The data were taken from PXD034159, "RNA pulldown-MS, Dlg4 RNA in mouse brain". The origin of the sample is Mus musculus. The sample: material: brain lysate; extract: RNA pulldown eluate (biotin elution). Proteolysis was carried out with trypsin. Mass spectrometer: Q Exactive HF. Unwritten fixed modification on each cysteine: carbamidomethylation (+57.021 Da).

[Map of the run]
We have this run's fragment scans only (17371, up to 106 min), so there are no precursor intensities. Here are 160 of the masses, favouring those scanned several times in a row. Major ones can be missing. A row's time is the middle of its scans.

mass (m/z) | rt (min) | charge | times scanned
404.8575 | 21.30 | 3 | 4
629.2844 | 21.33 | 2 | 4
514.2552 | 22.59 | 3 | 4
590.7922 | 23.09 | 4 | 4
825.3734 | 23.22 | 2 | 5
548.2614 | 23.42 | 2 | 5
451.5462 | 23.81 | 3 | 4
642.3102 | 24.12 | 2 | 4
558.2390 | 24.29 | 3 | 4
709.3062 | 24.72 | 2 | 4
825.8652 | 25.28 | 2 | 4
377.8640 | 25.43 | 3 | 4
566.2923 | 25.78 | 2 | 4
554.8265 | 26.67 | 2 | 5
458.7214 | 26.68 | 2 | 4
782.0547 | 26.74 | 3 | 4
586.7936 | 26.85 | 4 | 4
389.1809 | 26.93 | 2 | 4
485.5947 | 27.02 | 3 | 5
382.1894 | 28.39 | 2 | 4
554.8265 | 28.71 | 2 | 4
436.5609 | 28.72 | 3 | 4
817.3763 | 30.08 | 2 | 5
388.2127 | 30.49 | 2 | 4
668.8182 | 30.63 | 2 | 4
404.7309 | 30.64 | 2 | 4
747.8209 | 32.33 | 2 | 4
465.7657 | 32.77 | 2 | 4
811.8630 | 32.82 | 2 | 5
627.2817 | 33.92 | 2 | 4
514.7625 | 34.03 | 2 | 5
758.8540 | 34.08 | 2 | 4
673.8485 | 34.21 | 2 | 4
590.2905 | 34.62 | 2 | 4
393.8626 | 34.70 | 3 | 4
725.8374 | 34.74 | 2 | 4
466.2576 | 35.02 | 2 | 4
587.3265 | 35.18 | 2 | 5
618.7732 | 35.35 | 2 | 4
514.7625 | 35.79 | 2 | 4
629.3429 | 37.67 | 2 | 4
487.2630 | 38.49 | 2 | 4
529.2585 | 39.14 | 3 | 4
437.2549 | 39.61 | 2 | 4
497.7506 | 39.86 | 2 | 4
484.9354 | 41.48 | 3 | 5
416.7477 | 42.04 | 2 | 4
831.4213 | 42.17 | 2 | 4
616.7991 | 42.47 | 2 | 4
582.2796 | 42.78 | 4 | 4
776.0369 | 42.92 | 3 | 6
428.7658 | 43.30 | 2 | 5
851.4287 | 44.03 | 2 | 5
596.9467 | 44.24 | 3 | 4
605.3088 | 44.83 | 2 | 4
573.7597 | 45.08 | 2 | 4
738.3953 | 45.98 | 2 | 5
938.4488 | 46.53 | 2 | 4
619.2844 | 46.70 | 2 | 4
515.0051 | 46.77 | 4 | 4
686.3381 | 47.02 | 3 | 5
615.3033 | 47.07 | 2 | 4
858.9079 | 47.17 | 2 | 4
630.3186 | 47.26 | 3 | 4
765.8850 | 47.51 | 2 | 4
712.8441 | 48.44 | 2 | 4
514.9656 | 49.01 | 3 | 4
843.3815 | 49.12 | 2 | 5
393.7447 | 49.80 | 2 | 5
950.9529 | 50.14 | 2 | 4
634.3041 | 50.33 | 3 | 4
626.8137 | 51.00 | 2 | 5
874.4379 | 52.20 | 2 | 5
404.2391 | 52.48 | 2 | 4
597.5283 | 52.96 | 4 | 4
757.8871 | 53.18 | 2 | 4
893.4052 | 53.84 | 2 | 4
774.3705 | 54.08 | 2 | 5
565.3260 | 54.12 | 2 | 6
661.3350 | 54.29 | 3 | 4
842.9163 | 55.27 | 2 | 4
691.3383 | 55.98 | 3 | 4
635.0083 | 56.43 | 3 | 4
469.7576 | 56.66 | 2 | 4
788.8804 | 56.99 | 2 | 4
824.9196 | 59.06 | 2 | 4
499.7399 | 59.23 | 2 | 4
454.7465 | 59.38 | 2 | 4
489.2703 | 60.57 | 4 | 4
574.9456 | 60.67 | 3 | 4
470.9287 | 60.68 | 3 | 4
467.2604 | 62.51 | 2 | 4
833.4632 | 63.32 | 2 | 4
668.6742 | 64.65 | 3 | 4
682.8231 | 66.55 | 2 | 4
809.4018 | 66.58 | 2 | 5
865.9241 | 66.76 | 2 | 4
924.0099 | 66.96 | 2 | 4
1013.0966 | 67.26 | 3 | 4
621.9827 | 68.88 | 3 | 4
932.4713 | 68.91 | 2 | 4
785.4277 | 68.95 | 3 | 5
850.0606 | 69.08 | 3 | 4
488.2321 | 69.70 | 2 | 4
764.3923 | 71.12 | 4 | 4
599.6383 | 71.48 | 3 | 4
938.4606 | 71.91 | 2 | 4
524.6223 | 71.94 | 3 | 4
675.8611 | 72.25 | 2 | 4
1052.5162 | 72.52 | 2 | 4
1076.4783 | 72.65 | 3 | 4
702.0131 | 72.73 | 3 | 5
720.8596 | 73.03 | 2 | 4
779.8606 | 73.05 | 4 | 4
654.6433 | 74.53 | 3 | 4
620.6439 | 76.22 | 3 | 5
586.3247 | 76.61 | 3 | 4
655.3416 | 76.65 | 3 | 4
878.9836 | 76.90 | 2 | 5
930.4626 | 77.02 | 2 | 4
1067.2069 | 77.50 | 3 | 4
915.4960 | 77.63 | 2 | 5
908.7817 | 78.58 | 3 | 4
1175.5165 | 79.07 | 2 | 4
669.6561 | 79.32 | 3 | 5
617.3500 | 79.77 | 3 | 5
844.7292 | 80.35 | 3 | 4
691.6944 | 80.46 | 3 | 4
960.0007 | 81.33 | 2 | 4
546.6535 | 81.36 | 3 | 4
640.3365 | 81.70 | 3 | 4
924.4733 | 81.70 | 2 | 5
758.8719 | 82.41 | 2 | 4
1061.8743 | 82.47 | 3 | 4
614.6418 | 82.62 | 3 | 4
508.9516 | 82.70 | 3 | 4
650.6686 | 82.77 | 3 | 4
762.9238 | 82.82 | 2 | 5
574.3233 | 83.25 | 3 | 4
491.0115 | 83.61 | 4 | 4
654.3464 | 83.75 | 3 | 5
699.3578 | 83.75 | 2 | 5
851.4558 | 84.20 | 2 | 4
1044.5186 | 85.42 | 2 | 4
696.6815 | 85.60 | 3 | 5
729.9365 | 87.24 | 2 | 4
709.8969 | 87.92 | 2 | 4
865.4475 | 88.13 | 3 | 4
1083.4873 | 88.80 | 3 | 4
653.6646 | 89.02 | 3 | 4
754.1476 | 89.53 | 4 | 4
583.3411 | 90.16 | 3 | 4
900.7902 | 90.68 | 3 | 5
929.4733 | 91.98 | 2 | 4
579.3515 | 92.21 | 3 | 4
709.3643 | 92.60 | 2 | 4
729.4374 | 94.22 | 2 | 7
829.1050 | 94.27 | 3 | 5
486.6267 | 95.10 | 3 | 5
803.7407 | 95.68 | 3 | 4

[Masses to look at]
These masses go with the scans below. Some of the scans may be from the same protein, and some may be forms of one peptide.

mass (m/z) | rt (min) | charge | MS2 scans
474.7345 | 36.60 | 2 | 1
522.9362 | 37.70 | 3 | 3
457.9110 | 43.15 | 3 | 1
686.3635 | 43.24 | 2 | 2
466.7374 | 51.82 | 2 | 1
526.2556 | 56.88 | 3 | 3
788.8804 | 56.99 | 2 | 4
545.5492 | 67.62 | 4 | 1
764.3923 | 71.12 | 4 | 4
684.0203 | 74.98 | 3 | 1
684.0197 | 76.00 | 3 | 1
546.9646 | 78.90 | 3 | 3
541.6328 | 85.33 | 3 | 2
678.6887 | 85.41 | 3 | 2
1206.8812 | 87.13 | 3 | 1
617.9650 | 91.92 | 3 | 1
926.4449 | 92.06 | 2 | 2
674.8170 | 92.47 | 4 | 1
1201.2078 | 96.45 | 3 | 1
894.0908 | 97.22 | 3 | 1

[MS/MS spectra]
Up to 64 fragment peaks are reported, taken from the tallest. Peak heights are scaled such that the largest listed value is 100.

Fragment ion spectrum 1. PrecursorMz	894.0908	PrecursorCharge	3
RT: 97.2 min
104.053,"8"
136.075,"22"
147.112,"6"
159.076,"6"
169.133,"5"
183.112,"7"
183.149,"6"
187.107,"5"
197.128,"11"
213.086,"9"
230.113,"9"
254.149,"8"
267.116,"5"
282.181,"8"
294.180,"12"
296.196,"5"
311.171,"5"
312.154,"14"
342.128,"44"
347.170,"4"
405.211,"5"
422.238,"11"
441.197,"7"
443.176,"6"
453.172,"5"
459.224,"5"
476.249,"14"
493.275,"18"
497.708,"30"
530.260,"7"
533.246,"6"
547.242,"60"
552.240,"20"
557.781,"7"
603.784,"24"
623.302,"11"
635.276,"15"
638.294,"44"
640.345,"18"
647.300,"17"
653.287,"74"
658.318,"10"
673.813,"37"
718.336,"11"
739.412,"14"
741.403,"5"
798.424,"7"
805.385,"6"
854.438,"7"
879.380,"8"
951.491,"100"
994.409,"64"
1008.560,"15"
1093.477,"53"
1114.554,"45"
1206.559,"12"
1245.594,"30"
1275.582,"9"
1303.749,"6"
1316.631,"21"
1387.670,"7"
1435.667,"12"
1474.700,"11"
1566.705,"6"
Fragment ions:
mz,ion
104.053,Imm-M
136.075,Imm-Y
147.112,y1
159.076,int(SA)
213.086,int(PD)
230.113,int(SAA)
294.180,y2
312.154,int(PDV)
342.128,int(PED)
347.170,int(FAQ)
405.211,y3-NH3
422.238,y3
441.197,int(PEDV)
443.176,int(TPED)
453.172,b4
459.224,int(PDVF)
476.249,y8(2+)
493.275,y4
497.708,b9(2+)
530.260,int(PDVFA)
547.242,b10(2+)
552.240,b5
557.781,y9(2+)
603.784,b11(2+)
623.302,y10(2+)
635.276,b6-H2O
638.294,b12-H2O(2+)
640.345,y5
647.300,b12(2+)
653.287,b6
658.318,int(PDVFAQ)
673.813,b13-H2O(2+)
718.336,b14(2+)
739.412,y6
854.438,y7
879.380,b8
951.491,y8
994.409,b9
1093.477,b10
1114.554,y9
1206.559,b11
1245.594,y10
1275.582,b12-H2O
1316.631,y11
1387.670,y12
1435.667,b14
1474.700,y13
1566.705,b15
First choice: HGEEVTPEDVLSAAMYPDVFAQFK (confidence 0.99)
From: Pyruvate carboxylase, mitochondrial (Pc, Q05920)

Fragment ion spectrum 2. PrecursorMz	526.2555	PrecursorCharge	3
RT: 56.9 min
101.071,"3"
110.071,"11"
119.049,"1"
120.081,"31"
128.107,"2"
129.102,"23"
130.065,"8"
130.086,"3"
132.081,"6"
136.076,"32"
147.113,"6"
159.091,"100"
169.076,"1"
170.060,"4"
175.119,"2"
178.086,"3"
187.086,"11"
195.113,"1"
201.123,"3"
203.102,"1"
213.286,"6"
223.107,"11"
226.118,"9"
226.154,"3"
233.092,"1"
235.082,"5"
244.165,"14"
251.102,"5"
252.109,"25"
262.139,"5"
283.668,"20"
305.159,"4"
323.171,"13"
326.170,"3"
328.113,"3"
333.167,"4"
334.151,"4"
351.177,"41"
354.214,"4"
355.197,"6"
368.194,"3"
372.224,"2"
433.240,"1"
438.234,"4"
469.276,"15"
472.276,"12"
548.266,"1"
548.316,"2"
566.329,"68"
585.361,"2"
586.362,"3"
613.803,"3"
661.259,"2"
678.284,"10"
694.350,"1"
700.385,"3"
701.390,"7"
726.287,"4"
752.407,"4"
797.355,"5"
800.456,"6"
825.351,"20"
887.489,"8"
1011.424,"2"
Fragment ions:
mz,ion
101.071,Imm-Q
110.071,Imm-H
120.081,Imm-F
129.102,y1-H2O
130.086,y1-NH3
147.113,y1
159.091,Imm-W
195.113,int(PP)
226.118,int(PQ)
226.154,y2-H2O
235.082,b2-NH3
244.165,y2
252.109,b2
283.668,y5(2+)
323.171,int(PPQ)
328.113,int(PDD)
333.167,b3-H2O
334.151,b3-NH3
351.177,b3
354.214,y3-H2O
355.197,y3-NH3
368.194,y6-NH3(2+)
372.224,y3
469.276,y4
566.329,y5
661.259,b6-NH3
678.284,b6
752.407,y6
797.355,a7
825.351,b7
1011.424,b8
First choice: NHVPDDFWPPQPK (confidence 0.99)
From: Protein flightless-1 homolog (Flii, Q9JJ28)

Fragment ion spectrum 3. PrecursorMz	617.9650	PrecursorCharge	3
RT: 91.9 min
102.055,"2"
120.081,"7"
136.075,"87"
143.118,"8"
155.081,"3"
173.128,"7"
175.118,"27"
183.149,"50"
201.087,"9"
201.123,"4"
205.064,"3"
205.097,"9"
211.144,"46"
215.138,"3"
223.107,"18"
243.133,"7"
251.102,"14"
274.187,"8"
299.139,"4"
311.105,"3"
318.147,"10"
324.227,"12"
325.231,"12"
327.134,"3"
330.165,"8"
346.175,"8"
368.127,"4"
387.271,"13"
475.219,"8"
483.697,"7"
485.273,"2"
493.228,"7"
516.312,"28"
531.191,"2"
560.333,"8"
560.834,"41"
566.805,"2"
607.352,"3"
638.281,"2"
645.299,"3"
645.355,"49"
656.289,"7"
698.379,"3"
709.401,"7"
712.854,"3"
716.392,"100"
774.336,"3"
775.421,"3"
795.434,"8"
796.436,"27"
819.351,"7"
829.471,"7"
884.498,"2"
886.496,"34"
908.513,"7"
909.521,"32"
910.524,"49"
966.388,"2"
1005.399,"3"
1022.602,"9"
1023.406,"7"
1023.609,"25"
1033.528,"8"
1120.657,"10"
Fragment ions:
mz,ion
102.055,Imm-E
136.075,Imm-Y
173.128,int(SL-CO)
175.118,y1
201.087,int(AE)
201.123,int(SL)
205.064,int(M[+15.9949]G)
215.138,int(LE-CO)
223.107,a2
243.133,int(LE)
251.102,b2
274.187,y2
299.139,int(YY-CO)
311.105,int(YM[+15.9949])
318.147,int(M[+15.9949]GL)
327.134,int(YY)
330.165,int(SLE)
346.175,b3-H2O
368.127,int(YM[+15.9949]G)
387.271,y3
475.219,b4-H2O
493.228,b4
516.312,y4
531.191,int(YYM[+15.9949]G)
638.281,b5-H2O
645.355,y5
656.289,b5
698.379,y6-H2O
716.392,y6
819.351,b6
829.471,y7
886.496,y8
966.388,b7
1005.399,b8-H2O
1023.406,b8
1033.528,y9
First choice: YSLEYYM[+15.9949]GLAEELVR (confidence 0.99)
From: Pyruvate carboxylase, mitochondrial (Pc, Q05920)
Likely co-fragmented peptide: IPILSTFLTAR (2+, m/z 616.37): b2 211.144, b3 324.227, y5 607.352, y7 795.434, y8 908.513

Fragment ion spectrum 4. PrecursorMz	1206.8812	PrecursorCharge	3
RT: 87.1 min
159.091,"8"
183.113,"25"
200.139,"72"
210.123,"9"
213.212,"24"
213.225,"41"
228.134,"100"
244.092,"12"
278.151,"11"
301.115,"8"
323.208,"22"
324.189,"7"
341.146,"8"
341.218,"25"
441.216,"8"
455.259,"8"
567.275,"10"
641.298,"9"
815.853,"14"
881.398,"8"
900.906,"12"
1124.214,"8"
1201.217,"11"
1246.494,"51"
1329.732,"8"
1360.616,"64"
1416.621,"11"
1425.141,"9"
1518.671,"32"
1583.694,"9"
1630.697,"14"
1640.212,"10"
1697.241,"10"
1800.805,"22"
Fragment ions:
mz,ion
159.091,Imm-W
200.139,a2
210.123,b2-H2O
228.134,b2
244.092,int(NE)
278.151,y2
301.115,int(NEG)
323.208,b3-H2O
324.189,b3-NH3
341.146,int(PEN)
341.218,b3
441.216,y3
455.259,b4
567.275,b5-NH3
641.298,y5
815.853,y14(2+)
881.398,b8-H2O
900.906,y16(2+)
1201.217,prec-NH3(3+)
1246.494,y10
1360.616,y23(2+)
1416.621,y24-NH3(2+)
1425.141,y24(2+)
1630.697,y14
1800.805,y16
First choice: QVINEGEEPENFFWVGIGAQKPYDDDAEYMK (confidence 0.90)
From: Protein flightless-1 homolog (Flii, Q9JJ28)

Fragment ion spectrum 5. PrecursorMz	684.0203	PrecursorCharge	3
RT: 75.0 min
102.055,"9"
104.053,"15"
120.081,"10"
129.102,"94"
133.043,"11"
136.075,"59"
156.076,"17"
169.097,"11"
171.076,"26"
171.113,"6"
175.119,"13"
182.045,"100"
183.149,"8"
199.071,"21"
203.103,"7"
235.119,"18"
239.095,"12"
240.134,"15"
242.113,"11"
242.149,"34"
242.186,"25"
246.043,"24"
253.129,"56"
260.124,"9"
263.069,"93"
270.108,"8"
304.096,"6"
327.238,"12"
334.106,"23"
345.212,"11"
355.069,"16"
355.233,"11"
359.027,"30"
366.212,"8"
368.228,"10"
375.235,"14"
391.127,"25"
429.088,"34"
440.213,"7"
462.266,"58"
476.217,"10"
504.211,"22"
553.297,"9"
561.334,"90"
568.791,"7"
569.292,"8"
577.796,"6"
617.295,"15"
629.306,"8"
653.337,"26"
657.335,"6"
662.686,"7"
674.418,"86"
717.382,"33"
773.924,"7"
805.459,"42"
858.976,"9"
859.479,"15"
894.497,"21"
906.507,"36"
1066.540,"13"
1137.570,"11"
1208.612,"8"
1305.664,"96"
Fragment ions:
mz,ion
104.053,Imm-M
133.043,Imm-C(cam)
169.097,int(PA)
171.113,int(GL)
175.119,y1
199.071,b2-CH4SO
240.134,int(PAA)
242.149,int(AGL)
242.186,int(LK)
263.069,b2
270.108,b3-CH4SO
334.106,b3
355.233,int(AGLL)
368.228,int(KPAA)
375.235,y3
391.127,b4
440.213,b5-CH4SO
462.266,y4
476.217,a5
504.211,b5
553.297,b6-CH4SO
561.334,y5
569.292,y10(2+)
617.295,b6
653.337,y12(2+)
662.686,prec-CH4SO(3+)
674.418,y6
717.382,y13(2+)
773.924,y14(2+)
805.459,y7
858.976,y16(2+)
859.479,y16(2+) iso1
894.497,y17(2+)
906.507,y8
1066.540,y9
1137.570,y10
1208.612,y11
1305.664,y12
First choice: DM[+15.9949]AGLLKPAACTMLVSSLR (confidence 0.99)
From: Pyruvate carboxylase, mitochondrial (Pc, Q05920)

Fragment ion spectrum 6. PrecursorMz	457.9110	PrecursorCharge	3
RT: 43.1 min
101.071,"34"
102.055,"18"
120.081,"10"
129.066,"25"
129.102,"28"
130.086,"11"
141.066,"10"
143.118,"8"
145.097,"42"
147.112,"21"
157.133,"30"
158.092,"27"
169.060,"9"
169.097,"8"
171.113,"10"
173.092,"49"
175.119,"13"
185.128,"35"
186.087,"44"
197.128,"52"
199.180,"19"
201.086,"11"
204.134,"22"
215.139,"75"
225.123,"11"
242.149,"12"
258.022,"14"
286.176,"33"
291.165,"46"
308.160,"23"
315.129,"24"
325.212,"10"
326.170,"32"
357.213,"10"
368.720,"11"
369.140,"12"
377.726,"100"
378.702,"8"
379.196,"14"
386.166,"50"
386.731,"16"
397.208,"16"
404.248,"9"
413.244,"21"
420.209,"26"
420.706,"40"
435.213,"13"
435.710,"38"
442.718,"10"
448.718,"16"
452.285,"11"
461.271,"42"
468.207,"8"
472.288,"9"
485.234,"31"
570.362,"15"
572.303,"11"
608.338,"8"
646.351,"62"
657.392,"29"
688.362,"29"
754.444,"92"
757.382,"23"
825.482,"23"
Fragment ions:
mz,ion
101.071,Imm-Q
102.055,Imm-E
129.102,y1-H2O
130.086,y1-NH3
147.112,y1
158.092,a2
169.060,b2-NH3
186.087,b2
204.134,y2
291.165,y3
315.129,b3
369.140,b4-NH3
378.702,y8-H2O(2+)
379.196,y8-NH3(2+)
386.166,b4
404.248,y4
461.271,y5
468.207,b5-NH3
485.234,b5
572.303,y6-NH3
646.351,y7
757.382,y8-NH3
First choice: NAEAVLQGQGLSGK (confidence 0.99)
From: Protein flightless-1 homolog (Flii, Q9JJ28)

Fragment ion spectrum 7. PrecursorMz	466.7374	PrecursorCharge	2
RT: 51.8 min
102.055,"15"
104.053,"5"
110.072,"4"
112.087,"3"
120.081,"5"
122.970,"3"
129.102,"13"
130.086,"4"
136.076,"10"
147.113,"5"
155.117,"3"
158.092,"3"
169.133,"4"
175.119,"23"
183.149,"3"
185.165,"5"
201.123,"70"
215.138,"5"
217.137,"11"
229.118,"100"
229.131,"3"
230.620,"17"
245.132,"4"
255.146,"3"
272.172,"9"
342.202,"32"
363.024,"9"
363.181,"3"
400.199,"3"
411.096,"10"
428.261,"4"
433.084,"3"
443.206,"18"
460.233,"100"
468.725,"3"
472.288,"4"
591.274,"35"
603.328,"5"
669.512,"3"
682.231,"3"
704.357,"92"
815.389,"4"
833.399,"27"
Fragment ions:
mz,ion
102.055,Imm-E
104.053,Imm-M
112.087,Imm-R-NH3
158.092,y1-NH3
175.119,y1
201.123,a2
217.137,int(LM-CO)
229.118,b2
230.620,y4(2+)
245.132,int(LM)
342.202,b3
363.181,y3
443.206,y4-NH3
460.233,y4
591.274,y5
704.357,y6
815.389,y7-H2O
833.399,y7
First choice: VELMPGMR (confidence 0.99)
From: Protein flightless-1 homolog (Flii, Q9JJ28)

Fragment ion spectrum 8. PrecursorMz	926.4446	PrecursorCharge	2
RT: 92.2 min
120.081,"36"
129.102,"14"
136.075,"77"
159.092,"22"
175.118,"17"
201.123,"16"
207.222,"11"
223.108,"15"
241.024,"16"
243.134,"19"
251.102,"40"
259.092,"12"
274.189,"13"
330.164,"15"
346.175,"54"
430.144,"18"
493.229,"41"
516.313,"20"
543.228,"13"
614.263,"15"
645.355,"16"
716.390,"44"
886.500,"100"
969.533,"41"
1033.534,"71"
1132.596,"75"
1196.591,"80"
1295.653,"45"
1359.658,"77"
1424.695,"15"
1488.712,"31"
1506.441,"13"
The same neutral mass as scan 3, at another charge and at about the same time. Recurring here: scan 3's b4, y1, y2, y4, y5, y6, y8 and y9.
Fragment ions:
mz,ion
136.075,Imm-Y
175.118,y1
201.123,int(SL)
223.108,a2
243.134,int(LE)
251.102,b2
259.092,int(EE)
274.189,y2
330.164,int(SLE)
346.175,b3-H2O
493.229,b4
516.313,y4
645.355,y5
716.390,y6
886.500,y8
969.533,y9-CH4SO
1033.534,y9
1132.596,y10-CH4SO
1196.591,y10
1295.653,y11-CH4SO
1359.658,y11
1424.695,y12-CH4SO
1488.712,y12
First choice: YSLEYYM[+15.9949]GLAEELVR (confidence 0.99)
From: Pyruvate carboxylase, mitochondrial (Pc, Q05920)

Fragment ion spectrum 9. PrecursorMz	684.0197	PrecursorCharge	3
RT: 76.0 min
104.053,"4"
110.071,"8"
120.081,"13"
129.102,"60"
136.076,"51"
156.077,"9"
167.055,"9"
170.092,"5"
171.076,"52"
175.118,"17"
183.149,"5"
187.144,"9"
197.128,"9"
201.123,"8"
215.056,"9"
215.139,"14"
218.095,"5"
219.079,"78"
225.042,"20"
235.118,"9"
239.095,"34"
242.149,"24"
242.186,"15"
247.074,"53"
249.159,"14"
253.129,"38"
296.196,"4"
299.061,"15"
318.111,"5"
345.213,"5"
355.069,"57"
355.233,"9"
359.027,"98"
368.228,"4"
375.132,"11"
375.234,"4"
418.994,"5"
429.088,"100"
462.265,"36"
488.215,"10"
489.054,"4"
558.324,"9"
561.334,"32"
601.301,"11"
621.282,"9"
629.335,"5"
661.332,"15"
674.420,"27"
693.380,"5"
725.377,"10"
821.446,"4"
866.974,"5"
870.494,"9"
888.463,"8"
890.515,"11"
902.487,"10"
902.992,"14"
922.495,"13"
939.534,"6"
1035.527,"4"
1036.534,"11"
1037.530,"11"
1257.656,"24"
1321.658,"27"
Same precursor as scan 5. A modification may sit on another residue here, which would move the fragments between the two sites. The peaks in common include that scan's y1, y3, y4, y5 and y6.
Fragment ions:
mz,ion
104.053,Imm-M
175.118,y1
219.079,a2
242.149,int(AGL)
247.074,b2
318.111,b3
355.233,int(AGLL)
368.228,int(KPAA)
375.132,b4
375.234,y3
462.265,y4
488.215,b5
561.334,y5
601.301,b6
629.335,y12-CH4SO(2+)
661.332,y12(2+)
674.420,y6
693.380,y13-CH4SO(2+)
725.377,y13(2+)
821.446,y7
866.974,y16(2+)
870.494,y17-CH4SO(2+)
902.487,y17(2+)
902.992,y17(2+) iso1
922.495,y8
1257.656,y12-CH4SO
1321.658,y12
First choice: DMAGLLKPAACTM[+15.9949]LVSSLR (confidence 0.99)
From: Pyruvate carboxylase, mitochondrial (Pc, Q05920)

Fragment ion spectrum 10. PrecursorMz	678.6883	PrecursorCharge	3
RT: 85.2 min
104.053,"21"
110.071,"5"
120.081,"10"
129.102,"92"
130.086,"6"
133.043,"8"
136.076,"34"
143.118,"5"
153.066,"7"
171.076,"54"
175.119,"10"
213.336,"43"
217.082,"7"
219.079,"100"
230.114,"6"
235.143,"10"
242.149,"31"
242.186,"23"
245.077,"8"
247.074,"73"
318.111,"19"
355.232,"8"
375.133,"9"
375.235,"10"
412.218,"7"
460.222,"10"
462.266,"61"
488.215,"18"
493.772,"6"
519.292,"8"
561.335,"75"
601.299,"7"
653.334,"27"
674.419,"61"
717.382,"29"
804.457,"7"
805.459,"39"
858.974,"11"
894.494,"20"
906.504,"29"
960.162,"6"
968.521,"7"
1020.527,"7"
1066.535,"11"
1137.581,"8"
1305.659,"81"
Against scan 9, this peptide measures about 15.99 Da lighter. The peaks in common include scan 9's b4, b5, b6, y1, y3, y4, y5 and y6. Moved by the same mass, divided by the ion's charge: scan 9's y7 to 805.459, y8 to 906.504, y12 to 1305.659, y12(2+) to 653.334, y13(2+) to 717.382.
Fragment ions:
mz,ion
104.053,Imm-M
133.043,Imm-C(cam)
175.119,y1
219.079,a2
242.149,int(AGL)
242.186,int(LK)
247.074,b2
318.111,b3
355.232,int(AGLL)
375.133,b4
375.235,y3
460.222,a5
462.266,y4
488.215,b5
561.335,y5
601.299,b6
653.334,y12(2+)
674.419,y6
717.382,y13(2+)
805.459,y7
858.974,y16(2+)
894.494,y17(2+)
906.504,y8
968.521,b10
1066.535,y9
1137.581,y10
1305.659,y12
First choice: DMAGLLKPAACTMLVSSLR (confidence 0.99)
From: Pyruvate carboxylase, mitochondrial (Pc, Q05920)

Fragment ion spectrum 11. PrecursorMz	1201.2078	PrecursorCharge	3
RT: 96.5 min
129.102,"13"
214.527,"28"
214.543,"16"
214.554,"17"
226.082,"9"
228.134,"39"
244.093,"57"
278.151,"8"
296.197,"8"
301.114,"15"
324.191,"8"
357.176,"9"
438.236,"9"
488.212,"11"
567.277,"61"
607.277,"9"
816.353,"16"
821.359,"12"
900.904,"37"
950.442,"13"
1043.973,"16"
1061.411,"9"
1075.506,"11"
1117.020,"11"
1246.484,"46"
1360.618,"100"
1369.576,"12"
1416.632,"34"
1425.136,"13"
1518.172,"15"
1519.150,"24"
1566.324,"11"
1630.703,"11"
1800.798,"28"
Compared with scan 4, the neutral mass is about 17.02 Da lighter. Shared peaks include scan 4's y2, y10, y14, y16, y16(2+), y23(2+) and y24(2+). Moved by the same mass: that scan's b3 to 324.191, b4 to 438.236.
Fragment ions:
mz,ion
129.102,y1-H2O
226.082,int(NE-H2O)
228.134,int(IN)
244.093,int(NE)
278.151,y2
296.197,a3
301.114,int(NEG)
324.191,b3
357.176,int(INE)
438.236,b4
488.212,int(PENF)
567.277,b5
607.277,b6-NH3
821.359,int(PENFFW)
900.904,y16(2+)
950.442,y17(2+)
1117.020,y19(2+)
1246.484,y10
1360.618,y23(2+)
1369.576,b12
1416.632,y24-NH3(2+)
1425.136,y24(2+)
1518.172,y26(2+)
1630.703,y14
1800.798,y16
First choice: [-17.0265]-QVINEGEEPENFFWVGIGAQKPYDDDAEYMK (confidence 0.90)
From: Protein flightless-1 homolog (Flii, Q9JJ28)

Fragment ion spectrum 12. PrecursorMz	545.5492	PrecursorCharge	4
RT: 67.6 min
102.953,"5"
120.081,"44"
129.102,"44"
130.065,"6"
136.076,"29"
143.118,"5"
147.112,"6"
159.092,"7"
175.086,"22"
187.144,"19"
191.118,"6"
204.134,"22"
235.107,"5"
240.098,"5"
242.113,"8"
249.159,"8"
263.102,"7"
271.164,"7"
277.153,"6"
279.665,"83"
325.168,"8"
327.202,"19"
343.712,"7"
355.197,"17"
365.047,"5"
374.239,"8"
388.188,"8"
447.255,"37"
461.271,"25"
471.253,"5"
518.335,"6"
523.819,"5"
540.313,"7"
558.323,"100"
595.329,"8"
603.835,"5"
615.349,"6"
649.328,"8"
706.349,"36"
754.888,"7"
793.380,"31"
Fragment ions:
mz,ion
120.081,Imm-F
129.102,y1-H2O
136.076,Imm-Y
147.112,y1
204.134,y2
235.107,int(DF-CO)
242.113,int(PSG)
249.159,int(LY-CO)
263.102,int(DF)
277.153,int(LY)
279.665,y6(2+)
327.202,y7-H2O(2+)
355.197,int(GLPS)
374.239,y4
461.271,y5
471.253,int(NKLD)
518.335,b4
540.313,y6-H2O
558.323,y6
595.329,b10(2+)
615.349,b5-NH3
754.888,b13(2+)
First choice: KLYLNSNKLDFDGLPSGIGK (confidence 0.90)
From: Protein flightless-1 homolog (Flii, Q9JJ28)

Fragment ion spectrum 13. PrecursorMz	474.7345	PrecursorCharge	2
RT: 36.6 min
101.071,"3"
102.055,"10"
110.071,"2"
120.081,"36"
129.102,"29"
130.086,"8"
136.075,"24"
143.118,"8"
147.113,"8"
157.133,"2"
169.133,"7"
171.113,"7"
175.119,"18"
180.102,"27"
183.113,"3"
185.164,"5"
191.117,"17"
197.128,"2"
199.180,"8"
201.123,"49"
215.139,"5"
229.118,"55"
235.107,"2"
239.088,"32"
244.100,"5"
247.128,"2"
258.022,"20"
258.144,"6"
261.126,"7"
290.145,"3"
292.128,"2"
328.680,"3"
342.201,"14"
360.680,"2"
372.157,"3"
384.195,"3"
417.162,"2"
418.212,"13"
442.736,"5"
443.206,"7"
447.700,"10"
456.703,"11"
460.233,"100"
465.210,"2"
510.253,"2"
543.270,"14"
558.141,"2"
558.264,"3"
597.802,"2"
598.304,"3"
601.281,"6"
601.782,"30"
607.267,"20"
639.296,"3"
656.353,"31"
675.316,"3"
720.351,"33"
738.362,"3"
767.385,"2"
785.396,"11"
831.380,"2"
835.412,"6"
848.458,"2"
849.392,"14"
Against scan 7, this peptide measures about 15.99 Da heavier. Recurring here: scan 7's b2, b3, y1 and y4. Shifted by that mass: that scan's y5 to 607.267, y6 to 720.351, y7 to 849.392.
Fragment ions:
mz,ion
102.055,Imm-E
175.119,y1
201.123,a2
229.118,b2
261.126,int(LM[+15.9949])
328.680,y6-CH4SO(2+)
342.201,b3
360.680,y6(2+)
442.736,prec-CH4SO(2+)
443.206,y4-NH3
460.233,y4
543.270,y5-CH4SO
607.267,y5
656.353,y6-CH4SO
720.351,y6
785.396,y7-CH4SO
831.380,y7-H2O
849.392,y7
First choice: VELM[+15.9949]PGMR (confidence 0.99)
From: Protein flightless-1 homolog (Flii, Q9JJ28)
Likely co-fragmented peptide: LPVEEAYK (2+, m/z 474.75): y1 147.113, y4 510.253, y5 639.296, y6 738.362, y7 835.412

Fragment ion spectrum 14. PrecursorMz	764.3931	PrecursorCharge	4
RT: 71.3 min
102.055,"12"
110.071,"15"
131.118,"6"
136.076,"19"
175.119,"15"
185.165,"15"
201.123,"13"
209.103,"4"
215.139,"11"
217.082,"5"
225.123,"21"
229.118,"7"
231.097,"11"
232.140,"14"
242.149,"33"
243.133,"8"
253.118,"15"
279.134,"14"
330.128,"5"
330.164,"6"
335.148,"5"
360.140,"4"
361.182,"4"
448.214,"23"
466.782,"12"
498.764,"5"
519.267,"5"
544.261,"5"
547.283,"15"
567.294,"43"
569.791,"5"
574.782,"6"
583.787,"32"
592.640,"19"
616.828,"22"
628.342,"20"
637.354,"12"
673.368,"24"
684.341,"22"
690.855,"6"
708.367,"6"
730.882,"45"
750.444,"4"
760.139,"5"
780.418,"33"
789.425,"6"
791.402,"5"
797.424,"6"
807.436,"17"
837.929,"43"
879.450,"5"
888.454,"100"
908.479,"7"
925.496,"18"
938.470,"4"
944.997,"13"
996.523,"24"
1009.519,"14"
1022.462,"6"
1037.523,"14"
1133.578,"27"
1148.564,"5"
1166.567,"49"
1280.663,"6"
Fragment ions:
mz,ion
102.055,Imm-E
110.071,Imm-H
175.119,y1
201.123,int(TV)
209.103,int(HA)
215.139,int(IT)
217.082,int(TD)
225.123,b2-NH3
229.118,int(VE)
231.097,int(TE)
232.140,y2
242.149,b2
243.133,int(EI)
330.128,int(DVD)
330.164,int(VTE)
360.140,int(TEE)
361.182,y3
448.214,y4
498.764,y9(2+)
519.267,b9(2+)
547.283,y5
567.294,y10(2+)
574.782,b10-H2O(2+)
583.787,b10(2+)
592.640,y16(3+)
616.828,y11(2+)
673.368,y12(2+)
684.341,y6
690.855,b12(2+)
708.367,b6
730.882,y13(2+)
760.139,prec-NH3(4+)
780.418,y14(2+)
789.425,b7-H2O
797.424,y7
807.436,b7
837.929,y15(2+)
879.450,y16-H2O(2+)
888.454,y16(2+)
908.479,b8
938.470,y25(3+)
944.997,y17(2+)
996.523,y9
1009.519,y18(2+)
1037.523,b9
1133.578,y10
1148.564,b10-H2O
1166.567,b10
First choice: LQVEHTVTEEITDVDLVHAQIHVSEGR (confidence 0.99)
From: Pyruvate carboxylase, mitochondrial (Pc, Q05920)

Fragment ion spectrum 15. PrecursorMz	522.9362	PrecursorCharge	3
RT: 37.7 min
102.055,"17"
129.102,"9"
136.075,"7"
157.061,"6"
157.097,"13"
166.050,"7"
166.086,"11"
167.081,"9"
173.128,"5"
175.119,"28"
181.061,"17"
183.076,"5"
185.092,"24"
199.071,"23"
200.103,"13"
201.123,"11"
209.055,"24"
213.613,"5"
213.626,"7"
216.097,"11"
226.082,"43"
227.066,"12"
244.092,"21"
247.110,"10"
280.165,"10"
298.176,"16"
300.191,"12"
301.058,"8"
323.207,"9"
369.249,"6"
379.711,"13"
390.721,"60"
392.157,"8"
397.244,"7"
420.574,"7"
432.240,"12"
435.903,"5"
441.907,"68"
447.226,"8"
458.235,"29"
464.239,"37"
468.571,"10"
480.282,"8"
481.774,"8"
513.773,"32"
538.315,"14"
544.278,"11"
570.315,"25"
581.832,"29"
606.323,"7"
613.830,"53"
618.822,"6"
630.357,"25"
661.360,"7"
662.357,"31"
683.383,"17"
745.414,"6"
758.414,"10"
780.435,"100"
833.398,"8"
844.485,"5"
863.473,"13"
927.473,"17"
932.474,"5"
Fragment ions:
mz,ion
102.055,a1
157.097,int(PS-CO)
167.081,int(PS-H2O)
173.128,int(SL-CO)
175.119,y1
185.092,int(PS)
201.123,int(SL)
216.097,a2
226.082,b2-H2O
227.066,b2-NH3
244.092,b2
247.110,int(VM[+15.9949])
280.165,int(PSL-H2O)
298.176,int(PSL)
300.191,int(SLV)
323.207,int(PPK)
390.721,y7(2+)
397.244,int(PSLV)
432.240,y8-CH4SO(2+)
441.907,y12(3+)
447.226,int(SLVM[+15.9949])
458.235,y4
464.239,y8(2+)
481.774,y9-CH4SO(2+)
513.773,y9(2+)
538.315,y10-CH4SO(2+)
544.278,int(PSLVM[+15.9949])
570.315,y10(2+)
581.832,y11-CH4SO(2+)
606.323,int(PPKPAD)
613.830,y11(2+)
630.357,y12-CH4SO(2+)
662.357,y12(2+)
683.383,y6
780.435,y7
863.473,y8-CH4SO
927.473,y8
First choice: ENPSLVM[+15.9949]PPKPADR (confidence 0.99)
From: Protein flightless-1 homolog (Flii, Q9JJ28)

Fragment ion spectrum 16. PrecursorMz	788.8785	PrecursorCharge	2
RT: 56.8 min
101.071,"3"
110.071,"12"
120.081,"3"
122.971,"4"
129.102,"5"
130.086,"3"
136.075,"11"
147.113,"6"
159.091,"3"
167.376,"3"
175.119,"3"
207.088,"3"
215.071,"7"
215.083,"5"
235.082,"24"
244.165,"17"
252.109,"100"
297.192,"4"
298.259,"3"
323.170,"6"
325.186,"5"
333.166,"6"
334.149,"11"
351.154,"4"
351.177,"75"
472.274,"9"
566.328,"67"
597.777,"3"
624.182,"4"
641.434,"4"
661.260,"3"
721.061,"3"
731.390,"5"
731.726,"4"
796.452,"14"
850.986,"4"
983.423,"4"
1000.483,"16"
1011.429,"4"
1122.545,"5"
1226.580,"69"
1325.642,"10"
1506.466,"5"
Same neutral mass as scan 2, at another charge and at about the same time. The peaks in common include that scan's b2, b3, b8, y1, y2 and y5.
Fragment ions:
mz,ion
101.071,Imm-Q
110.071,Imm-H
120.081,Imm-F
129.102,y1-H2O
130.086,y1-NH3
147.113,y1
159.091,Imm-W
235.082,b2-NH3
244.165,y2
252.109,b2
323.170,int(PPQ)
333.166,b3-H2O
334.149,b3-NH3
351.177,b3
566.328,y5
661.260,b6-NH3
1011.429,b8
1226.580,y10
1325.642,y11
First choice: NHVPDDFWPPQPK (confidence 0.90)
From: Protein flightless-1 homolog (Flii, Q9JJ28)

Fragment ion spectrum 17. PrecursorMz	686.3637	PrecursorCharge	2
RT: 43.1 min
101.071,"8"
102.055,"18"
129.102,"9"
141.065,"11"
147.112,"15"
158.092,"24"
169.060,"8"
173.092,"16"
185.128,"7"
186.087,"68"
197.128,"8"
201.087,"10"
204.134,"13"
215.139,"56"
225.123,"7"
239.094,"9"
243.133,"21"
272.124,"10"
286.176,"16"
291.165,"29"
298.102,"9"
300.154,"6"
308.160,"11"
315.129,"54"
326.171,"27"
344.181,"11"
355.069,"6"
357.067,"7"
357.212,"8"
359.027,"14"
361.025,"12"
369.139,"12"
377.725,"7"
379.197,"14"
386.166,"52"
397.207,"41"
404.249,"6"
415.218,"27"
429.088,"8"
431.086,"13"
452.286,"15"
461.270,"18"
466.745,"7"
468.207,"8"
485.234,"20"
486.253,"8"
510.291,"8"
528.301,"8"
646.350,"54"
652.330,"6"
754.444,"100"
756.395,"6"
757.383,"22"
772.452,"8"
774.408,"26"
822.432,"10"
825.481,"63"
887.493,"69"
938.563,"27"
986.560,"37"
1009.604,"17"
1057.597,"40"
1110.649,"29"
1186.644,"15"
The same neutral mass as scan 6, at another charge and at about the same time. Shared peaks include scan 6's b4, b5, y1, y2, y3, y4, y5 and y7.
Fragment ions:
mz,ion
101.071,Imm-Q
102.055,Imm-E
129.102,y1-H2O
147.112,y1
158.092,a2
169.060,b2-NH3
173.092,int(AE-CO)
186.087,b2
201.087,int(AE)
204.134,y2
272.124,int(AEA)
291.165,y3
298.102,b3-NH3
300.154,int(EAV)
315.129,b3
369.139,b4-NH3
379.197,y8-NH3(2+)
386.166,b4
404.249,y4
461.270,y5
468.207,b5-NH3
485.234,b5
646.350,y7
756.395,y8-H2O
757.383,y8-NH3
774.408,y8
887.493,y9
986.560,y10
1057.597,y11
1186.644,y12
First choice: NAEAVLQGQGLSGK (confidence 0.99)
From: Protein flightless-1 homolog (Flii, Q9JJ28)

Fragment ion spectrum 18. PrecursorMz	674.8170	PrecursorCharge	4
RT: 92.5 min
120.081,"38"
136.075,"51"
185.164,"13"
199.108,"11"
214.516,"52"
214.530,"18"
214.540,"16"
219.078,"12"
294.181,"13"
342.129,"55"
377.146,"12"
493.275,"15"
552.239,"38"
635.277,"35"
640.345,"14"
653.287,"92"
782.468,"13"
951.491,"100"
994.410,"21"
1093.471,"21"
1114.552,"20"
Against scan 1, the neutral mass is about 15.99 Da heavier. The peaks in common include that scan's b6, b9, b10, y2, y4, y5, y8 and y9.
Fragment ions:
mz,ion
120.081,Imm-F
136.075,Imm-Y
199.108,int(TP)
219.078,int(AM[+15.9949])
294.181,y2
342.129,int(PED)
377.146,int(SAAM[+15.9949])
493.275,y4
552.239,b5
635.277,b6-H2O
640.345,y5
653.287,b6
951.491,y8
994.410,b9
1093.471,b10
1114.552,y9
First choice: HGEEVTPEDVLSAAM[+15.9949]YPDVFAQFK (confidence 0.90)
From: Pyruvate carboxylase, mitochondrial (Pc, Q05920)

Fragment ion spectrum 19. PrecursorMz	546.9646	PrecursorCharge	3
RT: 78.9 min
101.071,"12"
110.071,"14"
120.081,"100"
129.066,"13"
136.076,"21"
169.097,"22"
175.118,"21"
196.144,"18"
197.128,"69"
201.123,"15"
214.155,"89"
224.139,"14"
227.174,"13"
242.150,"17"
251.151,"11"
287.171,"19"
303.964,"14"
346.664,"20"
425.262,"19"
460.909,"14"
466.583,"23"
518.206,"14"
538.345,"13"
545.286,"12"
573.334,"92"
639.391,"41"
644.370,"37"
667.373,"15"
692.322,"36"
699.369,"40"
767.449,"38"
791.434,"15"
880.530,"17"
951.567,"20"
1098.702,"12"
Fragment ions:
mz,ion
101.071,a1
110.071,Imm-H
175.118,y1
214.155,a2
224.139,b2-H2O
242.150,b2
425.262,y3
466.583,y12(3+)
518.206,int(PAM[+15.9949]MA)
538.345,y4
639.391,y5
667.373,y12-CH4SO(2+)
699.369,y12(2+)
767.449,y6
880.530,y7
951.567,y8
First choice: QLPAM[+15.9949]MALQTLHLR (confidence 0.50) / QLPAMM[+15.9949]ALQTLHLR (confidence 0.50)
From: Protein flightless-1 homolog (Flii, Q9JJ28)

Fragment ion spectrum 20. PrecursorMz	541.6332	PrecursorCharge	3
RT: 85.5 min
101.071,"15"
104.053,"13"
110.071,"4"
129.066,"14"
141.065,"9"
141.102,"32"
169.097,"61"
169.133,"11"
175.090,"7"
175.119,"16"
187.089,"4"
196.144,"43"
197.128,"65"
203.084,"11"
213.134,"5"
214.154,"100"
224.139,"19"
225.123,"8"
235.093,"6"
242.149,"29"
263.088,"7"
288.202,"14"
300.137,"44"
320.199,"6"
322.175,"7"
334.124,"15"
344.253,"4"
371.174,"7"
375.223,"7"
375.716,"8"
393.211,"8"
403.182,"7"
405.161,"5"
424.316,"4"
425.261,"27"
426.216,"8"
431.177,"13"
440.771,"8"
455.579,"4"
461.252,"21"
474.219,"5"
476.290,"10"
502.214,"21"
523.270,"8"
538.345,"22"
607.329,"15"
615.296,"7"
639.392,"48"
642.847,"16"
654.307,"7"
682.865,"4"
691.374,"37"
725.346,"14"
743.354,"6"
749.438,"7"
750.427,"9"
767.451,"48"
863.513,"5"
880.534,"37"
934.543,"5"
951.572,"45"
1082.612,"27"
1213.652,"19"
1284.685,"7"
Fragment ions:
mz,ion
101.071,a1
104.053,Imm-M
110.071,Imm-H
141.102,int(PA-CO)
169.097,int(PA)
175.090,int(AM-CO)
175.119,y1
203.084,int(AM)
213.134,y3(2+)
214.154,a2
224.139,b2-H2O
225.123,b2-NH3
235.093,int(MM-CO)
242.149,b2
263.088,int(MM)
288.202,y2
300.137,int(PAM)
320.199,y5(2+)
322.175,b3-NH3
334.124,int(AMM)
375.223,y6-H2O(2+)
375.716,y6-NH3(2+)
393.211,b4-NH3
405.161,int(AMMA)
425.261,y3
431.177,int(PAMM)
440.771,y7(2+)
461.252,y12(3+)
476.290,y8(2+)
502.214,int(PAMMA)
523.270,b5-H2O
538.345,y4
607.329,y10(2+)
615.296,int(PAMMAL)
639.392,y5
642.847,y11(2+)
654.307,b6-H2O
682.865,y12-NH3(2+)
691.374,y12(2+)
725.346,b7-H2O
743.354,b7
749.438,y6-H2O
750.427,y6-NH3
767.451,y6
863.513,y7-NH3
880.534,y7
934.543,y8-NH3
951.572,y8
1082.612,y9
1213.652,y10
1284.685,y11
First choice: QLPAMMALQTLHLR (confidence 0.99)
From: Protein flightless-1 homolog (Flii, Q9JJ28)

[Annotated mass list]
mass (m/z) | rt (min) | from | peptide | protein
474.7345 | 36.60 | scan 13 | VELM[+15.9949]PGMR | Flii
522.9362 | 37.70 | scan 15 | ENPSLVM[+15.9949]PPKPADR | Flii
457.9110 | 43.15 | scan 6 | NAEAVLQGQGLSGK | Flii
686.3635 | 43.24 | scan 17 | NAEAVLQGQGLSGK | Flii
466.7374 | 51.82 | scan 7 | VELMPGMR | Flii
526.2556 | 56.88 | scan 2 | NHVPDDFWPPQPK | Flii
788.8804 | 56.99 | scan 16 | NHVPDDFWPPQPK | Flii
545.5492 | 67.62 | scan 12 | KLYLNSNKLDFDGLPSGIGK | Flii
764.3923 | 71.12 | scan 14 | LQVEHTVTEEITDVDLVHAQIHVSEGR | Pc
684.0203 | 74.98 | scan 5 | DM[+15.9949]AGLLKPAACTMLVSSLR | Pc
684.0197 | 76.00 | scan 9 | DMAGLLKPAACTM[+15.9949]LVSSLR | Pc
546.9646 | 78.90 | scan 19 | QLPAM[+15.9949]MALQTLHLR (site uncertain) | Flii
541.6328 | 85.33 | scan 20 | QLPAMMALQTLHLR | Flii
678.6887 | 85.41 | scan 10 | DMAGLLKPAACTMLVSSLR | Pc
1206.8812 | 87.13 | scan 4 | QVINEGEEPENFFWVGIGAQKPYDDDAEYMK | Flii
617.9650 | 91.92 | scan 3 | YSLEYYM[+15.9949]GLAEELVR | Pc
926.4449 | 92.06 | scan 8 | YSLEYYM[+15.9949]GLAEELVR | Pc
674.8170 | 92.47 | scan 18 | HGEEVTPEDVLSAAM[+15.9949]YPDVFAQFK | Pc
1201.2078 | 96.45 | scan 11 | [-17.0265]-QVINEGEEPENFFWVGIGAQKPYDDDAEYMK | Flii
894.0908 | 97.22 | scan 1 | HGEEVTPEDVLSAAMYPDVFAQFK | Pc

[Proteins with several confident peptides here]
- Scans 1, 3, 5, 8, 9, 10, 14 and 18: 4 peptides of Pyruvate carboxylase, mitochondrial (Pc, Q05920). These scans cover residues 329-355, 718-732, 742-760 and 998-1021 of its 1178 residues.
- Scans 2, 4, 6, 7, 11, 12, 13, 15, 16, 17, 19 and 20: 7 peptides of Protein flightless-1 homolog (Flii, Q9JJ28). These scans cover residues 193-206, 296-315, 372-385, 715-727, 757-764, 849-862 and 1134-1164 of its 1271 residues.